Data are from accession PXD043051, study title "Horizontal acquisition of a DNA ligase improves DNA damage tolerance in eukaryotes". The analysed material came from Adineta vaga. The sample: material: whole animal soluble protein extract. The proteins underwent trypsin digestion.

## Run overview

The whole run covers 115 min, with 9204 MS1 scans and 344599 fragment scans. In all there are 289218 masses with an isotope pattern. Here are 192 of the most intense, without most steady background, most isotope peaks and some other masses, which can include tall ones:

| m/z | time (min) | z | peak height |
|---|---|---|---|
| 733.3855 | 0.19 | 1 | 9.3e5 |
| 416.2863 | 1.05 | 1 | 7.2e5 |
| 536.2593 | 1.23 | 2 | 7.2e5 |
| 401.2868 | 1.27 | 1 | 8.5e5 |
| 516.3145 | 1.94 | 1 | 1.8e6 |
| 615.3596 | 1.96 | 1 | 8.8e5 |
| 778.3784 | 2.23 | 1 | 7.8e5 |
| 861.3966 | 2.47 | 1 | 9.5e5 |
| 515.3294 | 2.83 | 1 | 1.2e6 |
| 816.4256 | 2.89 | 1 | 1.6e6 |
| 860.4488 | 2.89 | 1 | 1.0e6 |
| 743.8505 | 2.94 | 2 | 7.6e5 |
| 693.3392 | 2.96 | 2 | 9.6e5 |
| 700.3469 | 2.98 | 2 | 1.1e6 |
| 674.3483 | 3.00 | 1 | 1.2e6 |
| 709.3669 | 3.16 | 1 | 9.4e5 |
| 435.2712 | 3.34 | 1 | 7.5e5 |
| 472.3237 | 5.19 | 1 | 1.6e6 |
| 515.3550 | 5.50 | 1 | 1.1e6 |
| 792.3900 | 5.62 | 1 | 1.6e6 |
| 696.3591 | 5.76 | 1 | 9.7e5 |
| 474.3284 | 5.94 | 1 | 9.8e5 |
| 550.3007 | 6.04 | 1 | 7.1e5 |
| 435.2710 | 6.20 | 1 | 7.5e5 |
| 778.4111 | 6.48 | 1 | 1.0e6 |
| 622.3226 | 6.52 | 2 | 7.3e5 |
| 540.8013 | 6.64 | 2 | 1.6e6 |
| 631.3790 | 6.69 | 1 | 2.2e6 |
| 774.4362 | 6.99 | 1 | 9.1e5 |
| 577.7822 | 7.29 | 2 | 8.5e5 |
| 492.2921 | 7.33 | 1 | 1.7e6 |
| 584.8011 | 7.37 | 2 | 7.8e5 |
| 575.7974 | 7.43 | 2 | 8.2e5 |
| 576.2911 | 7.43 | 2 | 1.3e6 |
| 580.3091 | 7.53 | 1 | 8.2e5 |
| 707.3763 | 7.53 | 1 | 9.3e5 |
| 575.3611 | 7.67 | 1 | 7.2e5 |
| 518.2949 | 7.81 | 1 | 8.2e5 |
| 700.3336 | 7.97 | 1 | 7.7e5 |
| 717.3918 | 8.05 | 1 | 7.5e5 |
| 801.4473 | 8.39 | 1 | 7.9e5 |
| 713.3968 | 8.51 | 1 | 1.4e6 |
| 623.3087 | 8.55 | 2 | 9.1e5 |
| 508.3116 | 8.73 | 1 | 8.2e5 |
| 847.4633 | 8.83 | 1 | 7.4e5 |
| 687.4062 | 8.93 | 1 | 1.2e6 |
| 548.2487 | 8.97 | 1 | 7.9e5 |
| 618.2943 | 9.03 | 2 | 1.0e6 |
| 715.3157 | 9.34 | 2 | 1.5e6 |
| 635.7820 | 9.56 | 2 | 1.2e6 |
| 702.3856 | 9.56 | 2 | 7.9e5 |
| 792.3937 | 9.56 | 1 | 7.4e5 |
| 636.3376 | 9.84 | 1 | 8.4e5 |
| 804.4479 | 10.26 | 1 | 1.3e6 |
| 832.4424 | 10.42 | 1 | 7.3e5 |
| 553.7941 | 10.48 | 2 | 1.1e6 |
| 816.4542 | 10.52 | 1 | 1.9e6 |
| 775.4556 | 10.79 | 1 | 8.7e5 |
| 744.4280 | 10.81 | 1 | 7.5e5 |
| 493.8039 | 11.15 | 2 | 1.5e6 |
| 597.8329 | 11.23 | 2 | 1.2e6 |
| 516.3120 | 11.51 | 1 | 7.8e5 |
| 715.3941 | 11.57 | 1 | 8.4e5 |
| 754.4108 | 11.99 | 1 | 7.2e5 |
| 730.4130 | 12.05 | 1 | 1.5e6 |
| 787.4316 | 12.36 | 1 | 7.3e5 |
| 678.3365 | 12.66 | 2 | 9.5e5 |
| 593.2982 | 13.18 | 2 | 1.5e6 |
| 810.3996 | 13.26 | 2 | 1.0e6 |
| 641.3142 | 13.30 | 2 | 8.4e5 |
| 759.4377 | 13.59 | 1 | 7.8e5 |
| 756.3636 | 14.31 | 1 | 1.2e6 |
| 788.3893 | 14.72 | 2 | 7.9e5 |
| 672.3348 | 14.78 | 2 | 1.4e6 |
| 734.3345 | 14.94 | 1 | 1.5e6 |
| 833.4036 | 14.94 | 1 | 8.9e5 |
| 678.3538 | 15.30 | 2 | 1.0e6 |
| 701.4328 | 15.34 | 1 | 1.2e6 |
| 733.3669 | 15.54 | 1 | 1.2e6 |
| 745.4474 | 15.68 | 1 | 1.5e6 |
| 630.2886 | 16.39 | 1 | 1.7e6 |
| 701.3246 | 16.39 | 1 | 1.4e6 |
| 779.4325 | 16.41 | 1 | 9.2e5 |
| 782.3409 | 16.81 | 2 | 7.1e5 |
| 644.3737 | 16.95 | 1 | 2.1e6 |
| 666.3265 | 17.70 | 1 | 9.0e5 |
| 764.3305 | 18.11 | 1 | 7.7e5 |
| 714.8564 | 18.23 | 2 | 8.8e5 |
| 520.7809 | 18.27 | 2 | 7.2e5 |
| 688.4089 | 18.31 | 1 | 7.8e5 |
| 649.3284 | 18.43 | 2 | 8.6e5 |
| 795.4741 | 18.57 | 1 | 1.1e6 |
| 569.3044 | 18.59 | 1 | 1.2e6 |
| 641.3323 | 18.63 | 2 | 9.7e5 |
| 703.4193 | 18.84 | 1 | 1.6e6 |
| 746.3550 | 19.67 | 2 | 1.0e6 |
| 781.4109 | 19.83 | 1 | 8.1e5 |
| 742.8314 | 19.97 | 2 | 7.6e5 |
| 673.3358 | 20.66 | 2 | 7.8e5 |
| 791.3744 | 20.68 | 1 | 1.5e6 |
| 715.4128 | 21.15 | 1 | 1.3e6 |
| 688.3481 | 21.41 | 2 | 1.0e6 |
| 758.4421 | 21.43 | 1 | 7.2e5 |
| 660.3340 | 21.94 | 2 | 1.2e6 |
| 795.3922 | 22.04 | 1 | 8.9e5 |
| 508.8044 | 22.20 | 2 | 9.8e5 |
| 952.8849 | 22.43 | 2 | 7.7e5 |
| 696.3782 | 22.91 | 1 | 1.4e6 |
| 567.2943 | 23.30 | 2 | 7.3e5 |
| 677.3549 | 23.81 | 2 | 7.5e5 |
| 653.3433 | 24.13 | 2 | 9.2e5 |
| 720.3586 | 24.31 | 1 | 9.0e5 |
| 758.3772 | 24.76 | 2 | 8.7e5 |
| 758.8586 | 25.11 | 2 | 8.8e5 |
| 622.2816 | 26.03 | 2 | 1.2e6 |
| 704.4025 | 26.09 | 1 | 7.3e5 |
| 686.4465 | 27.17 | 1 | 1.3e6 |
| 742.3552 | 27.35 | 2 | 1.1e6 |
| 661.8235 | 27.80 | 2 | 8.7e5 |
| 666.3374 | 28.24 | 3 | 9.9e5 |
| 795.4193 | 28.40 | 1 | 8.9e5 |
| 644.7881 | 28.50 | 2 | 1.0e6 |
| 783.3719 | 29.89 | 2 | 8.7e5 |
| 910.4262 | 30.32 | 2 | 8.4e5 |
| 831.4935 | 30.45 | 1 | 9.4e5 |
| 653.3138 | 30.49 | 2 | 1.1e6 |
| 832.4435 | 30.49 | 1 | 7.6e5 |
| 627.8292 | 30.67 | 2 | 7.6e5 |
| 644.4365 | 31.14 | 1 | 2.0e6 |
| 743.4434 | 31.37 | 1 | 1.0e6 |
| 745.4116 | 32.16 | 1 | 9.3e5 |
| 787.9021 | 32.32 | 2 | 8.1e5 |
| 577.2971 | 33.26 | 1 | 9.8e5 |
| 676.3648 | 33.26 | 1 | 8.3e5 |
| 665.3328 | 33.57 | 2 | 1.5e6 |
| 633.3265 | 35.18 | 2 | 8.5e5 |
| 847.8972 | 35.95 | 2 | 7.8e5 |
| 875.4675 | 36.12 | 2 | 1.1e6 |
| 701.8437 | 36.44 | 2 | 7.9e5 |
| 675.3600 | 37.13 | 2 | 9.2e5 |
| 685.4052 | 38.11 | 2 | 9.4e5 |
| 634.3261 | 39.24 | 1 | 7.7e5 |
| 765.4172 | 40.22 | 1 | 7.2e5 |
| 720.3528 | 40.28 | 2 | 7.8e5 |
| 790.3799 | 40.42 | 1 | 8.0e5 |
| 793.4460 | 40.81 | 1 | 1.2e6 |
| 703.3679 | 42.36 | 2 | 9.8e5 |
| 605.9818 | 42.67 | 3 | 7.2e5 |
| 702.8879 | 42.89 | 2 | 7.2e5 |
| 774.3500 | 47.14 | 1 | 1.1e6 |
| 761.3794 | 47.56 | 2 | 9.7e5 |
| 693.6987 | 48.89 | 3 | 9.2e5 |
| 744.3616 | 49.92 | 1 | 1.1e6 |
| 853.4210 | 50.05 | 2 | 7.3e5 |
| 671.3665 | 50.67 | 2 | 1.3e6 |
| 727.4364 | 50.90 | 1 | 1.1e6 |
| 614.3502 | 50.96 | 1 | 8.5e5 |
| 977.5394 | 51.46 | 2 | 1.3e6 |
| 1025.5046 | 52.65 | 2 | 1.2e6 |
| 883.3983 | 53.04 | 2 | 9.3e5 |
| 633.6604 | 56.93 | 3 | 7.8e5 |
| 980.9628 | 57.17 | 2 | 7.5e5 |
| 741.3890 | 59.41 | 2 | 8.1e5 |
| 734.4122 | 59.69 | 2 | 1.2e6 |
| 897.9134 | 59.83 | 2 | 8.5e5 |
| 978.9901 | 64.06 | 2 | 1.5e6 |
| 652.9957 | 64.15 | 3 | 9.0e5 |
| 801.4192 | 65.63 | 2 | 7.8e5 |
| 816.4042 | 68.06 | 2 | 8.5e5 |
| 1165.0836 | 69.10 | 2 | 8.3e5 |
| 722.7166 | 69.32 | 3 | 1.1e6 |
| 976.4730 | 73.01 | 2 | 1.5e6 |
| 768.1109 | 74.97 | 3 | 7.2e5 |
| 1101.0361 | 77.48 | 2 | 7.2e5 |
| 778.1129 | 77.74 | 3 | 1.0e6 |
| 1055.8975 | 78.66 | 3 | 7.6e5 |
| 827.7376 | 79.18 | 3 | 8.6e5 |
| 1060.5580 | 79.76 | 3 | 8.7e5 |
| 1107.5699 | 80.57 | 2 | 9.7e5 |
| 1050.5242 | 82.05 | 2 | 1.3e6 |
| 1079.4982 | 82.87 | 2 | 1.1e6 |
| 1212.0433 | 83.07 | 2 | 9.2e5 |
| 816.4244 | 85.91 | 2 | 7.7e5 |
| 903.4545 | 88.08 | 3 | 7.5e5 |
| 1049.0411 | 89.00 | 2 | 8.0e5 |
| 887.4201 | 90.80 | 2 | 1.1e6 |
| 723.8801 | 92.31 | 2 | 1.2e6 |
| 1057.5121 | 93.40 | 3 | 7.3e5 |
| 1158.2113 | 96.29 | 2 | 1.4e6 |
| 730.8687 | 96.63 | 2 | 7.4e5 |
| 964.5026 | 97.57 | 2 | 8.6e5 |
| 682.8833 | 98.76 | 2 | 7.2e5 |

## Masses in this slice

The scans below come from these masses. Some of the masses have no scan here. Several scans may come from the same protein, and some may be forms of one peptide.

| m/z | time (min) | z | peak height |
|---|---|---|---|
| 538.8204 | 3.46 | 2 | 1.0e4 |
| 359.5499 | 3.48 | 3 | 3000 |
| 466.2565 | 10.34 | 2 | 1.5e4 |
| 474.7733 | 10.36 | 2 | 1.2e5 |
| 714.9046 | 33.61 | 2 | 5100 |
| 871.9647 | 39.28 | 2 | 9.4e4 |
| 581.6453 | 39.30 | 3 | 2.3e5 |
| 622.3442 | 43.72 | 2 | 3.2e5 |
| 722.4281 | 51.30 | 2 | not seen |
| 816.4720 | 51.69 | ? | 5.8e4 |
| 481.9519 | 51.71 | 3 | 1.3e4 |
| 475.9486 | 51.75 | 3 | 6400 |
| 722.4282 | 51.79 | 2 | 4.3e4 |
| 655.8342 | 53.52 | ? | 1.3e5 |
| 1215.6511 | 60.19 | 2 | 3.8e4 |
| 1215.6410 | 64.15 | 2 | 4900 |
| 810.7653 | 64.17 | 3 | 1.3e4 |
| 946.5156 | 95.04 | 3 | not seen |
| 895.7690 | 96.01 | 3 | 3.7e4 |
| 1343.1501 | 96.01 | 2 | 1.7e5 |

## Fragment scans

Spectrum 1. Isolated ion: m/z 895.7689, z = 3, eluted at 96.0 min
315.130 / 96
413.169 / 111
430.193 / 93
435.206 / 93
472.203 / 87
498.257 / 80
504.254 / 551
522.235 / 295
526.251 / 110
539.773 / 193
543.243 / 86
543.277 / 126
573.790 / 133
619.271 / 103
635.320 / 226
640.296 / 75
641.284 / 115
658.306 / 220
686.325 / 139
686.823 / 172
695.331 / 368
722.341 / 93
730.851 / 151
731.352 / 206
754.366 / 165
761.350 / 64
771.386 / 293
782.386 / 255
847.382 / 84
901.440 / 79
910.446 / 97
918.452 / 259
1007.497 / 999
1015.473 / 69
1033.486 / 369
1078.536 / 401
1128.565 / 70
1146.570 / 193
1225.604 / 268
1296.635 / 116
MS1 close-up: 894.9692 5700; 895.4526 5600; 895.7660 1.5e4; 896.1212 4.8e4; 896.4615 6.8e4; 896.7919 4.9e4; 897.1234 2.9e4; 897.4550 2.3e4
What each peak is: none
Sequence: unassigned

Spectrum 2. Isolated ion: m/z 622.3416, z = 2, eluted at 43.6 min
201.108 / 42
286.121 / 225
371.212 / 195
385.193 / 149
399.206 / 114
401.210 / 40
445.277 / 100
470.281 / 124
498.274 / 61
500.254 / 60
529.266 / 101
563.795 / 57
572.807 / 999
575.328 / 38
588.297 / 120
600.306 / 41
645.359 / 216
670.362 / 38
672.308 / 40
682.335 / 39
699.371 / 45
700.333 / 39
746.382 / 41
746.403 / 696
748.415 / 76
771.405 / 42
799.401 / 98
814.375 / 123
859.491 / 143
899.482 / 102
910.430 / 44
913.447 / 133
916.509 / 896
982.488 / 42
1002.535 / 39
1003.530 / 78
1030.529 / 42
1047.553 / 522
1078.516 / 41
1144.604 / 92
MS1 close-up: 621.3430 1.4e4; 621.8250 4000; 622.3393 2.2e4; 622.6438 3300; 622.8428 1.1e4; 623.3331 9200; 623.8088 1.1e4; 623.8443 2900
What each peak is:
445.277 y(4)+
645.359 y(6)+ +AE
746.403 y(7)+ +T
859.491 y(8)+ +I
916.509 y(9)+ +G
1047.553 y(10)+ +M
1144.604 y(11)+ +P
572.807 y(11)++
385.193 b(4)+
498.274 b(5)+ +I
670.362 b(7)+ +TA
799.401 b(8)+ +E
913.447 b(9)+ +N
899.482 y(9)-NH3+
1030.529 y(10)-NH3+
563.795 y(11)-H2O++
470.281 a(5)+
771.405 a(8)+
286.121 PMG internal
399.206 PMGI internal
500.254 PMGIT internal
Sequence: VPMGITAENLAK, near certain
From: a variant or close relative of 3-ketoacyl-CoA thiolase, mitochondrial (EDS130_LOCUS17903, A0A815ISK6, Adineta ricciae)

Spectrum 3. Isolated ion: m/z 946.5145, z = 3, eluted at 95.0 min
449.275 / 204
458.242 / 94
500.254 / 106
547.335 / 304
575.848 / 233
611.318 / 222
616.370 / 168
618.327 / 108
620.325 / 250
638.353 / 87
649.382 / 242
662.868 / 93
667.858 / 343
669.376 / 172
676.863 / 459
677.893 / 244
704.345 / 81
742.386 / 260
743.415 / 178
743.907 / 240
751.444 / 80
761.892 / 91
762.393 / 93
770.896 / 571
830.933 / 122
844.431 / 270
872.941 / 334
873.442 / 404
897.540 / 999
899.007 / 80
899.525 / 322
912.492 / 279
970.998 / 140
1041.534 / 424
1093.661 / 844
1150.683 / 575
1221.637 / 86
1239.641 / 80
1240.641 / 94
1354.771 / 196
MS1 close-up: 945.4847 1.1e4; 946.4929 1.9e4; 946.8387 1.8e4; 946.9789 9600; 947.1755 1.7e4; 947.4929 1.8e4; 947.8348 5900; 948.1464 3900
What each peak is:
616.370 y(5)+
897.540 y(8)+ +PAI
449.275 y(8)++
1093.661 y(10)+ +PV
547.335 y(10)++
1150.683 y(11)+ +G
575.848 y(11)++
649.382 y(12)++ +F
1354.771 y(13)+ +G
677.893 y(13)++
743.415 y(14)++ +M
899.007 y(17)++ +PTI
669.376 b(6)+
912.492 b(9)+ +SGV
1041.534 b(10)+ +E
1239.641 b(12)+ +PT
620.325 b(12)++
676.863 b(13)++ +I
742.386 b(14)++ +M
770.896 b(15)++ +G
844.431 b(16)++ +F
872.941 b(17)++ +G
970.998 b(19)++ +PV
1221.637 b(12)-H2O+
611.318 b(12)-H2O++
667.858 b(13)-H2O++
761.892 b(15)-H2O++
500.254 PTIMG internal
638.353 PAIENL internal
762.393 b(15)-H2O++ isotope
873.442 b(17)++ isotope
1240.641 b(12)+ isotope
Sequence: LVGYHVSGVEPTIMGFGPVPAIENLLK, toss-up; VVAYHVSGVEPTLMGFGPVPAIENLLK, toss-up
Another sequence also explains some of the peaks.
From: a variant or close relative of 3-ketoacyl-CoA thiolase, mitochondrial (EDS130_LOCUS17903, A0A815ISK6, Adineta ricciae), if the peptide is right

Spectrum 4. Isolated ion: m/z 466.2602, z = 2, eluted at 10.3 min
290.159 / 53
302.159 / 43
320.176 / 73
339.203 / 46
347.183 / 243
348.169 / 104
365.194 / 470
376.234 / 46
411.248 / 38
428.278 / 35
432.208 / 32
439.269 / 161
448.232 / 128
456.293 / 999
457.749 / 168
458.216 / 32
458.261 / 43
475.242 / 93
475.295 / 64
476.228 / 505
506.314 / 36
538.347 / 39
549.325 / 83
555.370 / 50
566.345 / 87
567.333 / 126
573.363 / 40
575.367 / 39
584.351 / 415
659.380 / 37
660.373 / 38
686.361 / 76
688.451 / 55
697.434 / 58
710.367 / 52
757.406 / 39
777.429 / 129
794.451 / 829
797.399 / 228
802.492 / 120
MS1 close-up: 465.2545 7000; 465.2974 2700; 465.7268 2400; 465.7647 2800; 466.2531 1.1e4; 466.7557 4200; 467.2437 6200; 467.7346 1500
What each peak is:
456.293 y(4)+
584.351 y(5)+ +Q
697.434 y(6)+ +L
794.451 y(7)+ +N[-17.0265]
348.169 b(3)+ +HN[-17.0265]L
476.228 b(4)+ +Q
686.361 b(6)+ +PL
757.406 b(7)+ +A
439.269 y(4)-NH3+
567.333 y(5)-NH3+
777.429 y(7)-NH3+
458.216 b(4)-H2O+
320.176 a(3)+
448.232 a(4)+
457.749 prec-NH3++
339.203 LQP internal
Sequence: HN[-17.0265]LQPLAR, likely
From: a variant or close relative of 3-ketoacyl-CoA thiolase, mitochondrial (EDS130_LOCUS17903, A0A815ISK6, Adineta ricciae), if the peptide is right

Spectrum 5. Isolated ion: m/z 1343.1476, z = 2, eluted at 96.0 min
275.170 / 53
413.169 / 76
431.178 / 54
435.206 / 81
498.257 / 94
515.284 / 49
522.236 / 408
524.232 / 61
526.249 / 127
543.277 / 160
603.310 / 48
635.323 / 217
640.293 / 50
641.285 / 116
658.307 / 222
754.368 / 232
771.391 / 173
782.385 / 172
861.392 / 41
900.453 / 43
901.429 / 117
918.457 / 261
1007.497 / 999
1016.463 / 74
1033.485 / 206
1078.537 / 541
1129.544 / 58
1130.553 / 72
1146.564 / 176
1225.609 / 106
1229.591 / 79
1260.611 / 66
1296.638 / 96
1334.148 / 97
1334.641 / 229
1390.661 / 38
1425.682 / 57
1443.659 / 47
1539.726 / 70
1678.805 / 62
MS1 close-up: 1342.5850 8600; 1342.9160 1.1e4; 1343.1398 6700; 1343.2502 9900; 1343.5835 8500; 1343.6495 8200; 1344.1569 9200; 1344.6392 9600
What each peak is: none
Sequence: unassigned

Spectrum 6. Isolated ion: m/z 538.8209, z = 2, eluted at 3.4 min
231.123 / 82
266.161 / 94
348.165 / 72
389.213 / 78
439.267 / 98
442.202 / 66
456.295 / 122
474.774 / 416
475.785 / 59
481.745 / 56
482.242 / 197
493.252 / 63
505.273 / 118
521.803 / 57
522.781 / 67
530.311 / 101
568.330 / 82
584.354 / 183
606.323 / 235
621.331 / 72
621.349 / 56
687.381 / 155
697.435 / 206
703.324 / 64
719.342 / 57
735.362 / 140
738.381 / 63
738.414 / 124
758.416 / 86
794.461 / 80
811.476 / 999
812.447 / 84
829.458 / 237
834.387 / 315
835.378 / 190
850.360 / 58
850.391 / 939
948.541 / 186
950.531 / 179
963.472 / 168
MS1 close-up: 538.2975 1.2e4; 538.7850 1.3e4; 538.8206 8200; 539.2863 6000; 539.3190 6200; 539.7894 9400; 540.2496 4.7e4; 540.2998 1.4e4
What each peak is:
456.295 y(4)+
584.354 y(5)+ +Q
697.435 y(6)+ +L
811.476 y(7)+ +N
948.541 y(8)+ +H
474.774 y(8)++
266.161 b(2)+ +KH
621.349 b(5)+ +NLQ
439.267 y(4)-NH3+
794.461 y(7)-NH3+
530.311 prec-NH3++
493.252 HNLQ internal
Sequence: KHNLQPLAR, near certain
From: a variant or close relative of 3-ketoacyl-CoA thiolase, mitochondrial (EDS130_LOCUS17903, A0A815ISK6, Adineta ricciae)
Apparently also in the isolation window: IIDETSKDR, charge 2, m/z 538.78; its peaks: y(4)+ 505.273, y(5)+ 606.323, y(6)+ 735.362, y(7)+ 850.391, y(8)+ 963.472

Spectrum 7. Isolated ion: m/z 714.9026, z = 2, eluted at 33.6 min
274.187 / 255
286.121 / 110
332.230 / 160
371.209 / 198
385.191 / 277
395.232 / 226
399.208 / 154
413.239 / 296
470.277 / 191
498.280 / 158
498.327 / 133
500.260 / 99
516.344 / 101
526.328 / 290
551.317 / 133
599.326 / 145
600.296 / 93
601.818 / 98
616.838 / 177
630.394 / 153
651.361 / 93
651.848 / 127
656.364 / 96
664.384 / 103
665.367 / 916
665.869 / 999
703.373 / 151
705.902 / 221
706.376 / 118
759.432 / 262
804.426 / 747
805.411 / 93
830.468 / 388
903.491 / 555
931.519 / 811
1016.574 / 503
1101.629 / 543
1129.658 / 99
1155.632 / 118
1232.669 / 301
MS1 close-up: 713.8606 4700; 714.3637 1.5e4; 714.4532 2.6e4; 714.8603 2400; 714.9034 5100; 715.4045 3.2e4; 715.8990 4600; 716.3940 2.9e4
Against scan 2, the neutral mass is about 185.12 Da heavier. Recurring here: scan 2's b(4)+ and b(5)+. Moved by the same mass: scan 2's y(4)+ to 630.394 (y(5)+ here), y(6)+ to 830.468 (y(7)+ here), y(7)+ to 931.519 (y(8)+ here), y(9)+ to 1101.629 (y(10)+ here), y(10)+ to 1232.669 (y(11)+ here).
What each peak is:
332.230 y(2)+ +K[+57.0215]K
516.344 y(4)+ +LA
630.394 y(5)+ +N
759.432 y(6)+ +E
830.468 y(7)+ +A
931.519 y(8)+ +T
1101.629 y(10)+ +GI
551.317 y(10)++
1232.669 y(11)+ +M
616.838 y(11)++
665.367 y(12)++ +P
385.191 b(4)+
498.280 b(5)+ +I
599.326 b(6)+ +T
656.364 y(12)-H2O++
470.277 a(5)+
705.902 prec-H2O++
706.376 prec-NH3++
286.121 PMG internal
399.208 PMGI internal
665.869 y(12)++ isotope
Sequence: VPMGITAENLAK[+57.0215]K, likely; VPMGITAENLAKK[+57.0215], long shot
Positional isomers that this scan does not fully resolve.
From: a variant or close relative of 3-ketoacyl-CoA thiolase, mitochondrial (EDS130_LOCUS17903, A0A815ISK6, Adineta ricciae), if the peptide is right

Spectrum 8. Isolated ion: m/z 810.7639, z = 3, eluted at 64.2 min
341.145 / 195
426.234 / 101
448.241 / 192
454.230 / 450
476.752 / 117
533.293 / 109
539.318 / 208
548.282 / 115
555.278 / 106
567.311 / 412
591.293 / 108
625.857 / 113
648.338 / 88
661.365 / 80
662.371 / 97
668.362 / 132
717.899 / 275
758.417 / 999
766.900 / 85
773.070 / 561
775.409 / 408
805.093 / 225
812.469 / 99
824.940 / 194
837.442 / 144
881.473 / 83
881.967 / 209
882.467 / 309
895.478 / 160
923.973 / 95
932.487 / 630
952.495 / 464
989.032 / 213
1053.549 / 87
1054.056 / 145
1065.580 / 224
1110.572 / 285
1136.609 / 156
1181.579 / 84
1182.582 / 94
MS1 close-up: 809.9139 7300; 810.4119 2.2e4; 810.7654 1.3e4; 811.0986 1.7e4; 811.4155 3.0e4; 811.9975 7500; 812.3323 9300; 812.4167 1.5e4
What each peak is:
548.282 y(6)+
661.365 y(7)+ +L
758.417 y(8)+ +P
895.478 y(9)+ +H
448.241 y(9)++
952.495 y(10)+ +G
476.752 y(10)++
1065.580 y(11)+ +L
533.293 y(11)++
1136.609 y(12)+ +A
717.899 y(16)++
881.473 y(19)++ +NVN
773.070 y(24)+++
882.467 b(8)+
1053.549 b(10)+ +NG
1181.579 b(12)+ +GA
591.293 b(12)++
805.093 prec-NH3+++
426.234 PLGAS internal
1182.582 b(12)+ isotope
Sequence: LPNDKTNVNGGAIALGHPLGASGTR, near certain
From: a variant or close relative of 3-ketoacyl-CoA thiolase, mitochondrial (EDS130_LOCUS17903, A0A815ISK6, Adineta ricciae)

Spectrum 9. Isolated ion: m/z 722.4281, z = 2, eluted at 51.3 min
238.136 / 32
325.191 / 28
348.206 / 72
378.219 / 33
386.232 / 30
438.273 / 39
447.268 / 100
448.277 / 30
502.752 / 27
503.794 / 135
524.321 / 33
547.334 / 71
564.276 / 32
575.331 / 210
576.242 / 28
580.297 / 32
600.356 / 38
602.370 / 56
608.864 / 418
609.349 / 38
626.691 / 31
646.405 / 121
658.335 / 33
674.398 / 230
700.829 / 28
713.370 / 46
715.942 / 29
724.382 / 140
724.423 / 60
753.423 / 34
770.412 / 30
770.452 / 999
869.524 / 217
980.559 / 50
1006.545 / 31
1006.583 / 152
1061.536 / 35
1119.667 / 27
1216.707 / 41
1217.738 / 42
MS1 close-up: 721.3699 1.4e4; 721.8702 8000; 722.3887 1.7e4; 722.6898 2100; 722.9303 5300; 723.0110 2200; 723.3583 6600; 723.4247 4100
What each peak is:
602.370 y(5)+
770.452 y(7)+ +PA
869.524 y(8)+ +V
1006.583 y(9)+ +H
503.794 y(9)++
1119.667 y(10)+ +I
1216.707 y(11)+ +P
608.864 y(11)++
325.191 b(4)+
438.273 b(5)+ +I
575.331 b(6)+ +H
674.398 b(7)+ +V
386.232 b(8)++ +P
753.423 y(7)-NH3+
600.356 y(11)-NH3++
547.334 a(6)+
646.405 a(7)+
348.206 PIH internal
Sequence: AGVPIHVPALTVNR, near certain
From: a variant or close relative of 3-ketoacyl-CoA thiolase, mitochondrial (EDS130_LOCUS17903, A0A815ISK6, Adineta ricciae)

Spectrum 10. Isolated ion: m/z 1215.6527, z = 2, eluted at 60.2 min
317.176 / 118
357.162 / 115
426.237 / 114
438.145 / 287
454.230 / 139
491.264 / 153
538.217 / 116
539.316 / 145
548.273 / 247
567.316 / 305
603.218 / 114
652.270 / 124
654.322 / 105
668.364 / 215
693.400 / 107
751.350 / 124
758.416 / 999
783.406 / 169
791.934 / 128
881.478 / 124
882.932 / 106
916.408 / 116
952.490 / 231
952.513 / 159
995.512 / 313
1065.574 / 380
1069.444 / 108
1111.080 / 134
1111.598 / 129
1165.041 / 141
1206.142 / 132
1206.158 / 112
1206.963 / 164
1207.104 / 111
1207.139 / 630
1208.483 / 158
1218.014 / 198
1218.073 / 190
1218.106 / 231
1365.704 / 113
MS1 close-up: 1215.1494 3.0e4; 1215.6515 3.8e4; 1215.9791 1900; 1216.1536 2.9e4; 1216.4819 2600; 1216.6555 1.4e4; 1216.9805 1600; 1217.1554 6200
Same neutral mass as scan 8, at another charge, but 4 min earlier. Shared peaks include scan 8's y(6)+, y(8)+, y(10)+, y(11)+ and y(19)++.
What each peak is:
491.264 y(5)+
548.273 y(6)+ +G
758.416 y(8)+ +PL
952.490 y(10)+ +GH
1065.574 y(11)+ +L
881.478 y(19)++
783.406 b(7)+
1365.704 b(14)+
1207.139 prec-NH3++
Sequence: LPNDKTNVNGGAIALGHPLGASGTR, very likely
From: a variant or close relative of 3-ketoacyl-CoA thiolase, mitochondrial (EDS130_LOCUS17903, A0A815ISK6, Adineta ricciae)

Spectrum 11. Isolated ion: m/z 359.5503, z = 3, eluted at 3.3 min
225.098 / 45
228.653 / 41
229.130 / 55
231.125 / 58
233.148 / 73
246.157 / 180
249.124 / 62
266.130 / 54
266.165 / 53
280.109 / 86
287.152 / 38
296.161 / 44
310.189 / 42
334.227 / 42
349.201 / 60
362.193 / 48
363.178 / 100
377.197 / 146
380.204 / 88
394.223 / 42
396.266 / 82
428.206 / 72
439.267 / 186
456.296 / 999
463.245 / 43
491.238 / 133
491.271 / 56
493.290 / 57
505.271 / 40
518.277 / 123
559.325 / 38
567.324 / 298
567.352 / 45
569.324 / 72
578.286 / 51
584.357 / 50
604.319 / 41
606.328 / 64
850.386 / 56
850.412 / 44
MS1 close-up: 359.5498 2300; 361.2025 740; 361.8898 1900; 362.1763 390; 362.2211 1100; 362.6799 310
The same neutral mass as scan 6, at another charge and at about the same time. The peaks in common include that scan's b(2)+, y(4)+ and y(5)+.
What each peak is:
246.157 y(2)+ +AR
456.296 y(4)+ +PL
228.653 y(4)++
584.357 y(5)+ +Q
266.165 b(2)+ +KH
380.204 b(3)+ +N
493.290 b(4)+ +L
229.130 y(2)-NH3+
439.267 y(4)-NH3+
567.324 y(5)-NH3+
362.193 b(3)-H2O+
363.178 b(3)-NH3+
604.319 b(5)-NH3+
Sequence: KHNLQPLAR, near certain
From: a variant or close relative of 3-ketoacyl-CoA thiolase, mitochondrial (EDS130_LOCUS17903, A0A815ISK6, Adineta ricciae)

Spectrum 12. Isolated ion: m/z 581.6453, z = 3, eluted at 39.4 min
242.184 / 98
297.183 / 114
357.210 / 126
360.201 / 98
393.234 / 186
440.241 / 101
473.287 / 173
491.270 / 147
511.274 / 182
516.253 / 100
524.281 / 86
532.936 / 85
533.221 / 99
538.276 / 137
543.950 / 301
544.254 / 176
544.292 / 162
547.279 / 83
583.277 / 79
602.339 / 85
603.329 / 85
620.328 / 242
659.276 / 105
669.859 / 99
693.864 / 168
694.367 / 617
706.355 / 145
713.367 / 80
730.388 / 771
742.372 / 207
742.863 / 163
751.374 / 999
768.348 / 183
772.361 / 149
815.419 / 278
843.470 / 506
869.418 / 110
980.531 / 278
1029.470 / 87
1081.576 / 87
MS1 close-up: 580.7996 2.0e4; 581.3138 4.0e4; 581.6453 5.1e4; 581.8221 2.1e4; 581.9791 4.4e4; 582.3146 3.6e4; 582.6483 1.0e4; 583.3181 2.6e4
What each peak is:
360.201 y(3)+ +ANR
473.287 y(4)+ +L
730.388 y(6)+ +QE
843.470 y(7)+ +L
980.531 y(8)+ +H
1081.576 y(9)+ +T
620.328 y(11)++ +SA
693.864 y(12)++ +F
751.374 y(13)++ +D
815.419 y(14)++ +K
543.950 y(14)+++
242.184 b(2)+ +LK
357.210 b(3)+ +D
713.367 y(6)-NH3+
742.372 y(13)-H2O++
742.863 y(13)-NH3++
Sequence: LKDFSATHLQELANR, near certain
From: 3-ketoacyl-CoA thiolase, mitochondrial (EDS130_LOCUS17903, A0A815ISK6, Adineta ricciae)

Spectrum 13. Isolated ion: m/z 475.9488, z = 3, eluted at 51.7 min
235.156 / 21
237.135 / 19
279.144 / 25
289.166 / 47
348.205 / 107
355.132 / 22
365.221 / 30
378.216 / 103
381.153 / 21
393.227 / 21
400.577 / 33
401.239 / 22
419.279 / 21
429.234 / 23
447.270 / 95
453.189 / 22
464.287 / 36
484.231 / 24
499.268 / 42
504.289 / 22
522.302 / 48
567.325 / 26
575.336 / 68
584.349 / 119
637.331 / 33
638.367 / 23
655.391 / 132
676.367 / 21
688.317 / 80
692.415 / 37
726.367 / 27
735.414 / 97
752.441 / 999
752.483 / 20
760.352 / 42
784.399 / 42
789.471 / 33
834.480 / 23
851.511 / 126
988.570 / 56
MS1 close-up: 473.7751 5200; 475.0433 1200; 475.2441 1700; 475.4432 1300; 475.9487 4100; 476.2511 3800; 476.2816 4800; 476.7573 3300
What each peak is:
289.166 y(2)+ +NR
584.349 y(5)+ +LT[-18.0106]V
655.391 y(6)+ +A
752.441 y(7)+ +P
851.511 y(8)+ +V
988.570 y(9)+ +H
575.336 b(6)+
567.325 y(5)-NH3+
638.367 y(6)-NH3+
735.414 y(7)-NH3+
834.480 y(8)-NH3+
237.135 HV internal
348.205 PIH internal
365.221 PALT[-18.0106] internal
447.270 VPIH internal
464.287 PALT[-18.0106]V internal
Sequence: AGVPIHVPALT[-18.0106]VNR, toss-up
From: a variant or close relative of 3-ketoacyl-CoA thiolase, mitochondrial (EDS130_LOCUS17903, A0A815ISK6, Adineta ricciae), if the peptide is right

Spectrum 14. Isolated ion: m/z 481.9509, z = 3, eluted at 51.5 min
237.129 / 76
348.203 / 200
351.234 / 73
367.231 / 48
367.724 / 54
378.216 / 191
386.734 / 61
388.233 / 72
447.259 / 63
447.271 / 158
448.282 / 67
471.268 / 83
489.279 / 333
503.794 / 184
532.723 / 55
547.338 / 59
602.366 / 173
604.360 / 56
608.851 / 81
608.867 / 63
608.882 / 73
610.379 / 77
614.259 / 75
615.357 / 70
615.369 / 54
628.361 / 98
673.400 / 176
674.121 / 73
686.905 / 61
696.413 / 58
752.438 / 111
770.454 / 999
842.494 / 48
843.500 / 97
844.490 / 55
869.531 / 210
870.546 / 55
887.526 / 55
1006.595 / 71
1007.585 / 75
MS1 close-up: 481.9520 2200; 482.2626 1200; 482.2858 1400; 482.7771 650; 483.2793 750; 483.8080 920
Same neutral mass as scan 9, in a different charge state and at about the same time. Recurring here: scan 9's y(5)+, y(7)+, y(8)+, y(9)+, y(9)++ and y(11)++.
What each peak is:
388.233 y(3)+ +VNR
489.279 y(4)+ +T
602.366 y(5)+ +L
673.400 y(6)+ +A
770.454 y(7)+ +P
869.531 y(8)+ +V
1006.595 y(9)+ +H
503.794 y(9)++
608.867 y(11)++ +PI
686.905 y(13)++ +GV
842.494 b(9)+
471.268 y(4)-H2O+
752.438 y(7)-H2O+
348.203 PIH internal
447.271 VPIH internal
615.369 PIHVPA internal
Sequence: AGVPIHVPALTVNR, near certain
From: a variant or close relative of 3-ketoacyl-CoA thiolase, mitochondrial (EDS130_LOCUS17903, A0A815ISK6, Adineta ricciae)

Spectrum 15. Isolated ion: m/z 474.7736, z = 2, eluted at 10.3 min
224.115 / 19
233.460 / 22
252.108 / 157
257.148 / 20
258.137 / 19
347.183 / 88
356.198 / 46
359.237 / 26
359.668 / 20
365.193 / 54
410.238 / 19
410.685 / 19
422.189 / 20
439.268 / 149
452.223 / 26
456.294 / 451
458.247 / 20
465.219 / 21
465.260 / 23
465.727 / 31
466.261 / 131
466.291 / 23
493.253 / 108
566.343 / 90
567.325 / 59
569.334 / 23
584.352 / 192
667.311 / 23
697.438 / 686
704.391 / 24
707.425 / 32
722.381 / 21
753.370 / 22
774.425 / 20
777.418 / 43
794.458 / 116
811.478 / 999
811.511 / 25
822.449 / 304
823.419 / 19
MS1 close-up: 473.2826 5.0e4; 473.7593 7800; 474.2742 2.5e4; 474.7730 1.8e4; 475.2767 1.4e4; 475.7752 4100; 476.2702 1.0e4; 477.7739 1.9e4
Against scan 6, the neutral mass is about 128.09 Da lighter. Recurring here: that scan's y(4)+, y(5)+, y(6)+ and y(7)+. Shifted by that mass: scan 6's b(5)+ to 493.253 (b(4)+ here).
What each peak is:
359.237 y(3)+ +LAR
456.294 y(4)+ +P
584.352 y(5)+ +Q
697.438 y(6)+ +L
811.478 y(7)+ +N
252.108 b(2)+ +HN
365.193 b(3)+ +L
493.253 b(4)+ +Q
774.425 b(7)+ +PLA
439.268 y(4)-NH3+
567.325 y(5)-NH3+
794.458 y(7)-NH3+
347.183 b(3)-H2O+
224.115 a(2)+
465.260 a(4)+
466.261 prec-NH3++
410.238 QPLA internal
Sequence: HNLQPLAR, near certain
From: a variant or close relative of 3-ketoacyl-CoA thiolase, mitochondrial (EDS130_LOCUS17903, A0A815ISK6, Adineta ricciae)

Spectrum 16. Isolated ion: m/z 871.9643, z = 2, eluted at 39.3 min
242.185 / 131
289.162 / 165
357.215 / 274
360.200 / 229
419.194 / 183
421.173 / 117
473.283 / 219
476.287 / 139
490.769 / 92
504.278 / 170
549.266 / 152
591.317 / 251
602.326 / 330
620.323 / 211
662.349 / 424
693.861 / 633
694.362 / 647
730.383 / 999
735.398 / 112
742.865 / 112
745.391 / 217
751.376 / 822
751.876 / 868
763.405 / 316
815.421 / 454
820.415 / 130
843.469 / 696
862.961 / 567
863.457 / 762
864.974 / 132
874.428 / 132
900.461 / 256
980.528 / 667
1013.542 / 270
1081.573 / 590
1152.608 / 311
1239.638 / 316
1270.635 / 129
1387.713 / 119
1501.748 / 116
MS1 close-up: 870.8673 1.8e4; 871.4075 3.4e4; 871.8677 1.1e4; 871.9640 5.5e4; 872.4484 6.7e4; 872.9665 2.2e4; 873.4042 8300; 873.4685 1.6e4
The same neutral mass as scan 12, at another charge and at about the same time. Recurring here: that scan's y(6)+, y(7)+, y(8)+, y(9)+, y(11)++, y(12)++, y(13)++ and y(14)++.
What each peak is:
289.162 y(2)+ +NR
360.200 y(3)+ +A
473.283 y(4)+ +L
602.326 y(5)+ +E
730.383 y(6)+ +Q
843.469 y(7)+ +L
980.528 y(8)+ +H
490.769 y(8)++
1081.573 y(9)+ +T
1152.608 y(10)+ +A
1239.638 y(11)+ +S
620.323 y(11)++
693.861 y(12)++ +F
1501.748 y(13)+ +D
751.376 y(13)++
815.421 y(14)++ +K
242.185 b(2)+ +LK
357.215 b(3)+ +D
504.278 b(4)+ +F
591.317 b(5)+ +S
662.349 b(6)+ +A
763.405 b(7)+ +T
900.461 b(8)+ +H
1013.542 b(9)+ +L
1270.635 b(11)+ +QE
742.865 y(13)-NH3++
745.391 b(7)-H2O+
476.287 a(4)+
862.961 prec-H2O++
863.457 prec-NH3++
421.173 DFSA internal
694.362 y(12)++ isotope
751.876 y(13)++ isotope
Sequence: LKDFSATHLQELANR, near certain
From: 3-ketoacyl-CoA thiolase, mitochondrial (EDS130_LOCUS17903, A0A815ISK6, Adineta ricciae)

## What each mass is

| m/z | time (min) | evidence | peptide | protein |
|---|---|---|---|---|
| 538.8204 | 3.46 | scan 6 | KHNLQPLAR | a variant or close relative of 3-ketoacyl-CoA thiolase, mitochondrial (A0A815ISK6) |
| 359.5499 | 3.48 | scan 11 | KHNLQPLAR | a variant or close relative of 3-ketoacyl-CoA thiolase, mitochondrial (A0A815ISK6) |
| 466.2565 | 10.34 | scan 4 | HN[-17.0265]LQPLAR (uncertain) | a variant or close relative of 3-ketoacyl-CoA thiolase, mitochondrial (A0A815ISK6), if the peptide is right |
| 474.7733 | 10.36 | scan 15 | HNLQPLAR | a variant or close relative of 3-ketoacyl-CoA thiolase, mitochondrial (A0A815ISK6) |
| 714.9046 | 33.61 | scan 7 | VPMGITAENLAK[+57.0215]K (uncertain) | a variant or close relative of 3-ketoacyl-CoA thiolase, mitochondrial (A0A815ISK6), if the peptide is right |
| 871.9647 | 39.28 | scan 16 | LKDFSATHLQELANR | 3-ketoacyl-CoA thiolase, mitochondrial (A0A815ISK6) |
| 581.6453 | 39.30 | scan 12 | LKDFSATHLQELANR | 3-ketoacyl-CoA thiolase, mitochondrial (A0A815ISK6) |
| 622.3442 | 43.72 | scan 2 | VPMGITAENLAK | a variant or close relative of 3-ketoacyl-CoA thiolase, mitochondrial (A0A815ISK6) |
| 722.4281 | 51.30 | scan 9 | AGVPIHVPALTVNR | a variant or close relative of 3-ketoacyl-CoA thiolase, mitochondrial (A0A815ISK6) |
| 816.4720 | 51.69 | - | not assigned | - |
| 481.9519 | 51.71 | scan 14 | AGVPIHVPALTVNR | a variant or close relative of 3-ketoacyl-CoA thiolase, mitochondrial (A0A815ISK6) |
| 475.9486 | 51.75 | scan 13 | AGVPIHVPALT[-18.0106]VNR (only a guess) | a variant or close relative of 3-ketoacyl-CoA thiolase, mitochondrial (A0A815ISK6), if the peptide is right |
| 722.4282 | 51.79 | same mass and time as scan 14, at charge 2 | AGVPIHVPALTVNR | a variant or close relative of 3-ketoacyl-CoA thiolase, mitochondrial (A0A815ISK6) |
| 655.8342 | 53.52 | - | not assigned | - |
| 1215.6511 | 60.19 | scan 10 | LPNDKTNVNGGAIALGHPLGASGTR | a variant or close relative of 3-ketoacyl-CoA thiolase, mitochondrial (A0A815ISK6) |
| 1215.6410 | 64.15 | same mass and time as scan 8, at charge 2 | LPNDKTNVNGGAIALGHPLGASGTR | a variant or close relative of 3-ketoacyl-CoA thiolase, mitochondrial (A0A815ISK6) |
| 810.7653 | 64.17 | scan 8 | LPNDKTNVNGGAIALGHPLGASGTR | a variant or close relative of 3-ketoacyl-CoA thiolase, mitochondrial (A0A815ISK6) |
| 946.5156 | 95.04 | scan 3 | LVGYHVSGVEPTIMGFGPVPAIENLLK (only a guess) | a variant or close relative of 3-ketoacyl-CoA thiolase, mitochondrial (A0A815ISK6), if the peptide is right |
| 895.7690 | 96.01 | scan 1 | not assigned | - |
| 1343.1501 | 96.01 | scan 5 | not assigned | - |

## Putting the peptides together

- Scans 2, 6, 8, 9, 10, 11, 12, 14, 15 and 16: 6 peptides of 3-ketoacyl-CoA thiolase, mitochondrial (EDS130_LOCUS17903, A0A815ISK6, Adineta ricciae) or of its close relatives. Scans 3, 4, 7 and 13 may belong here too.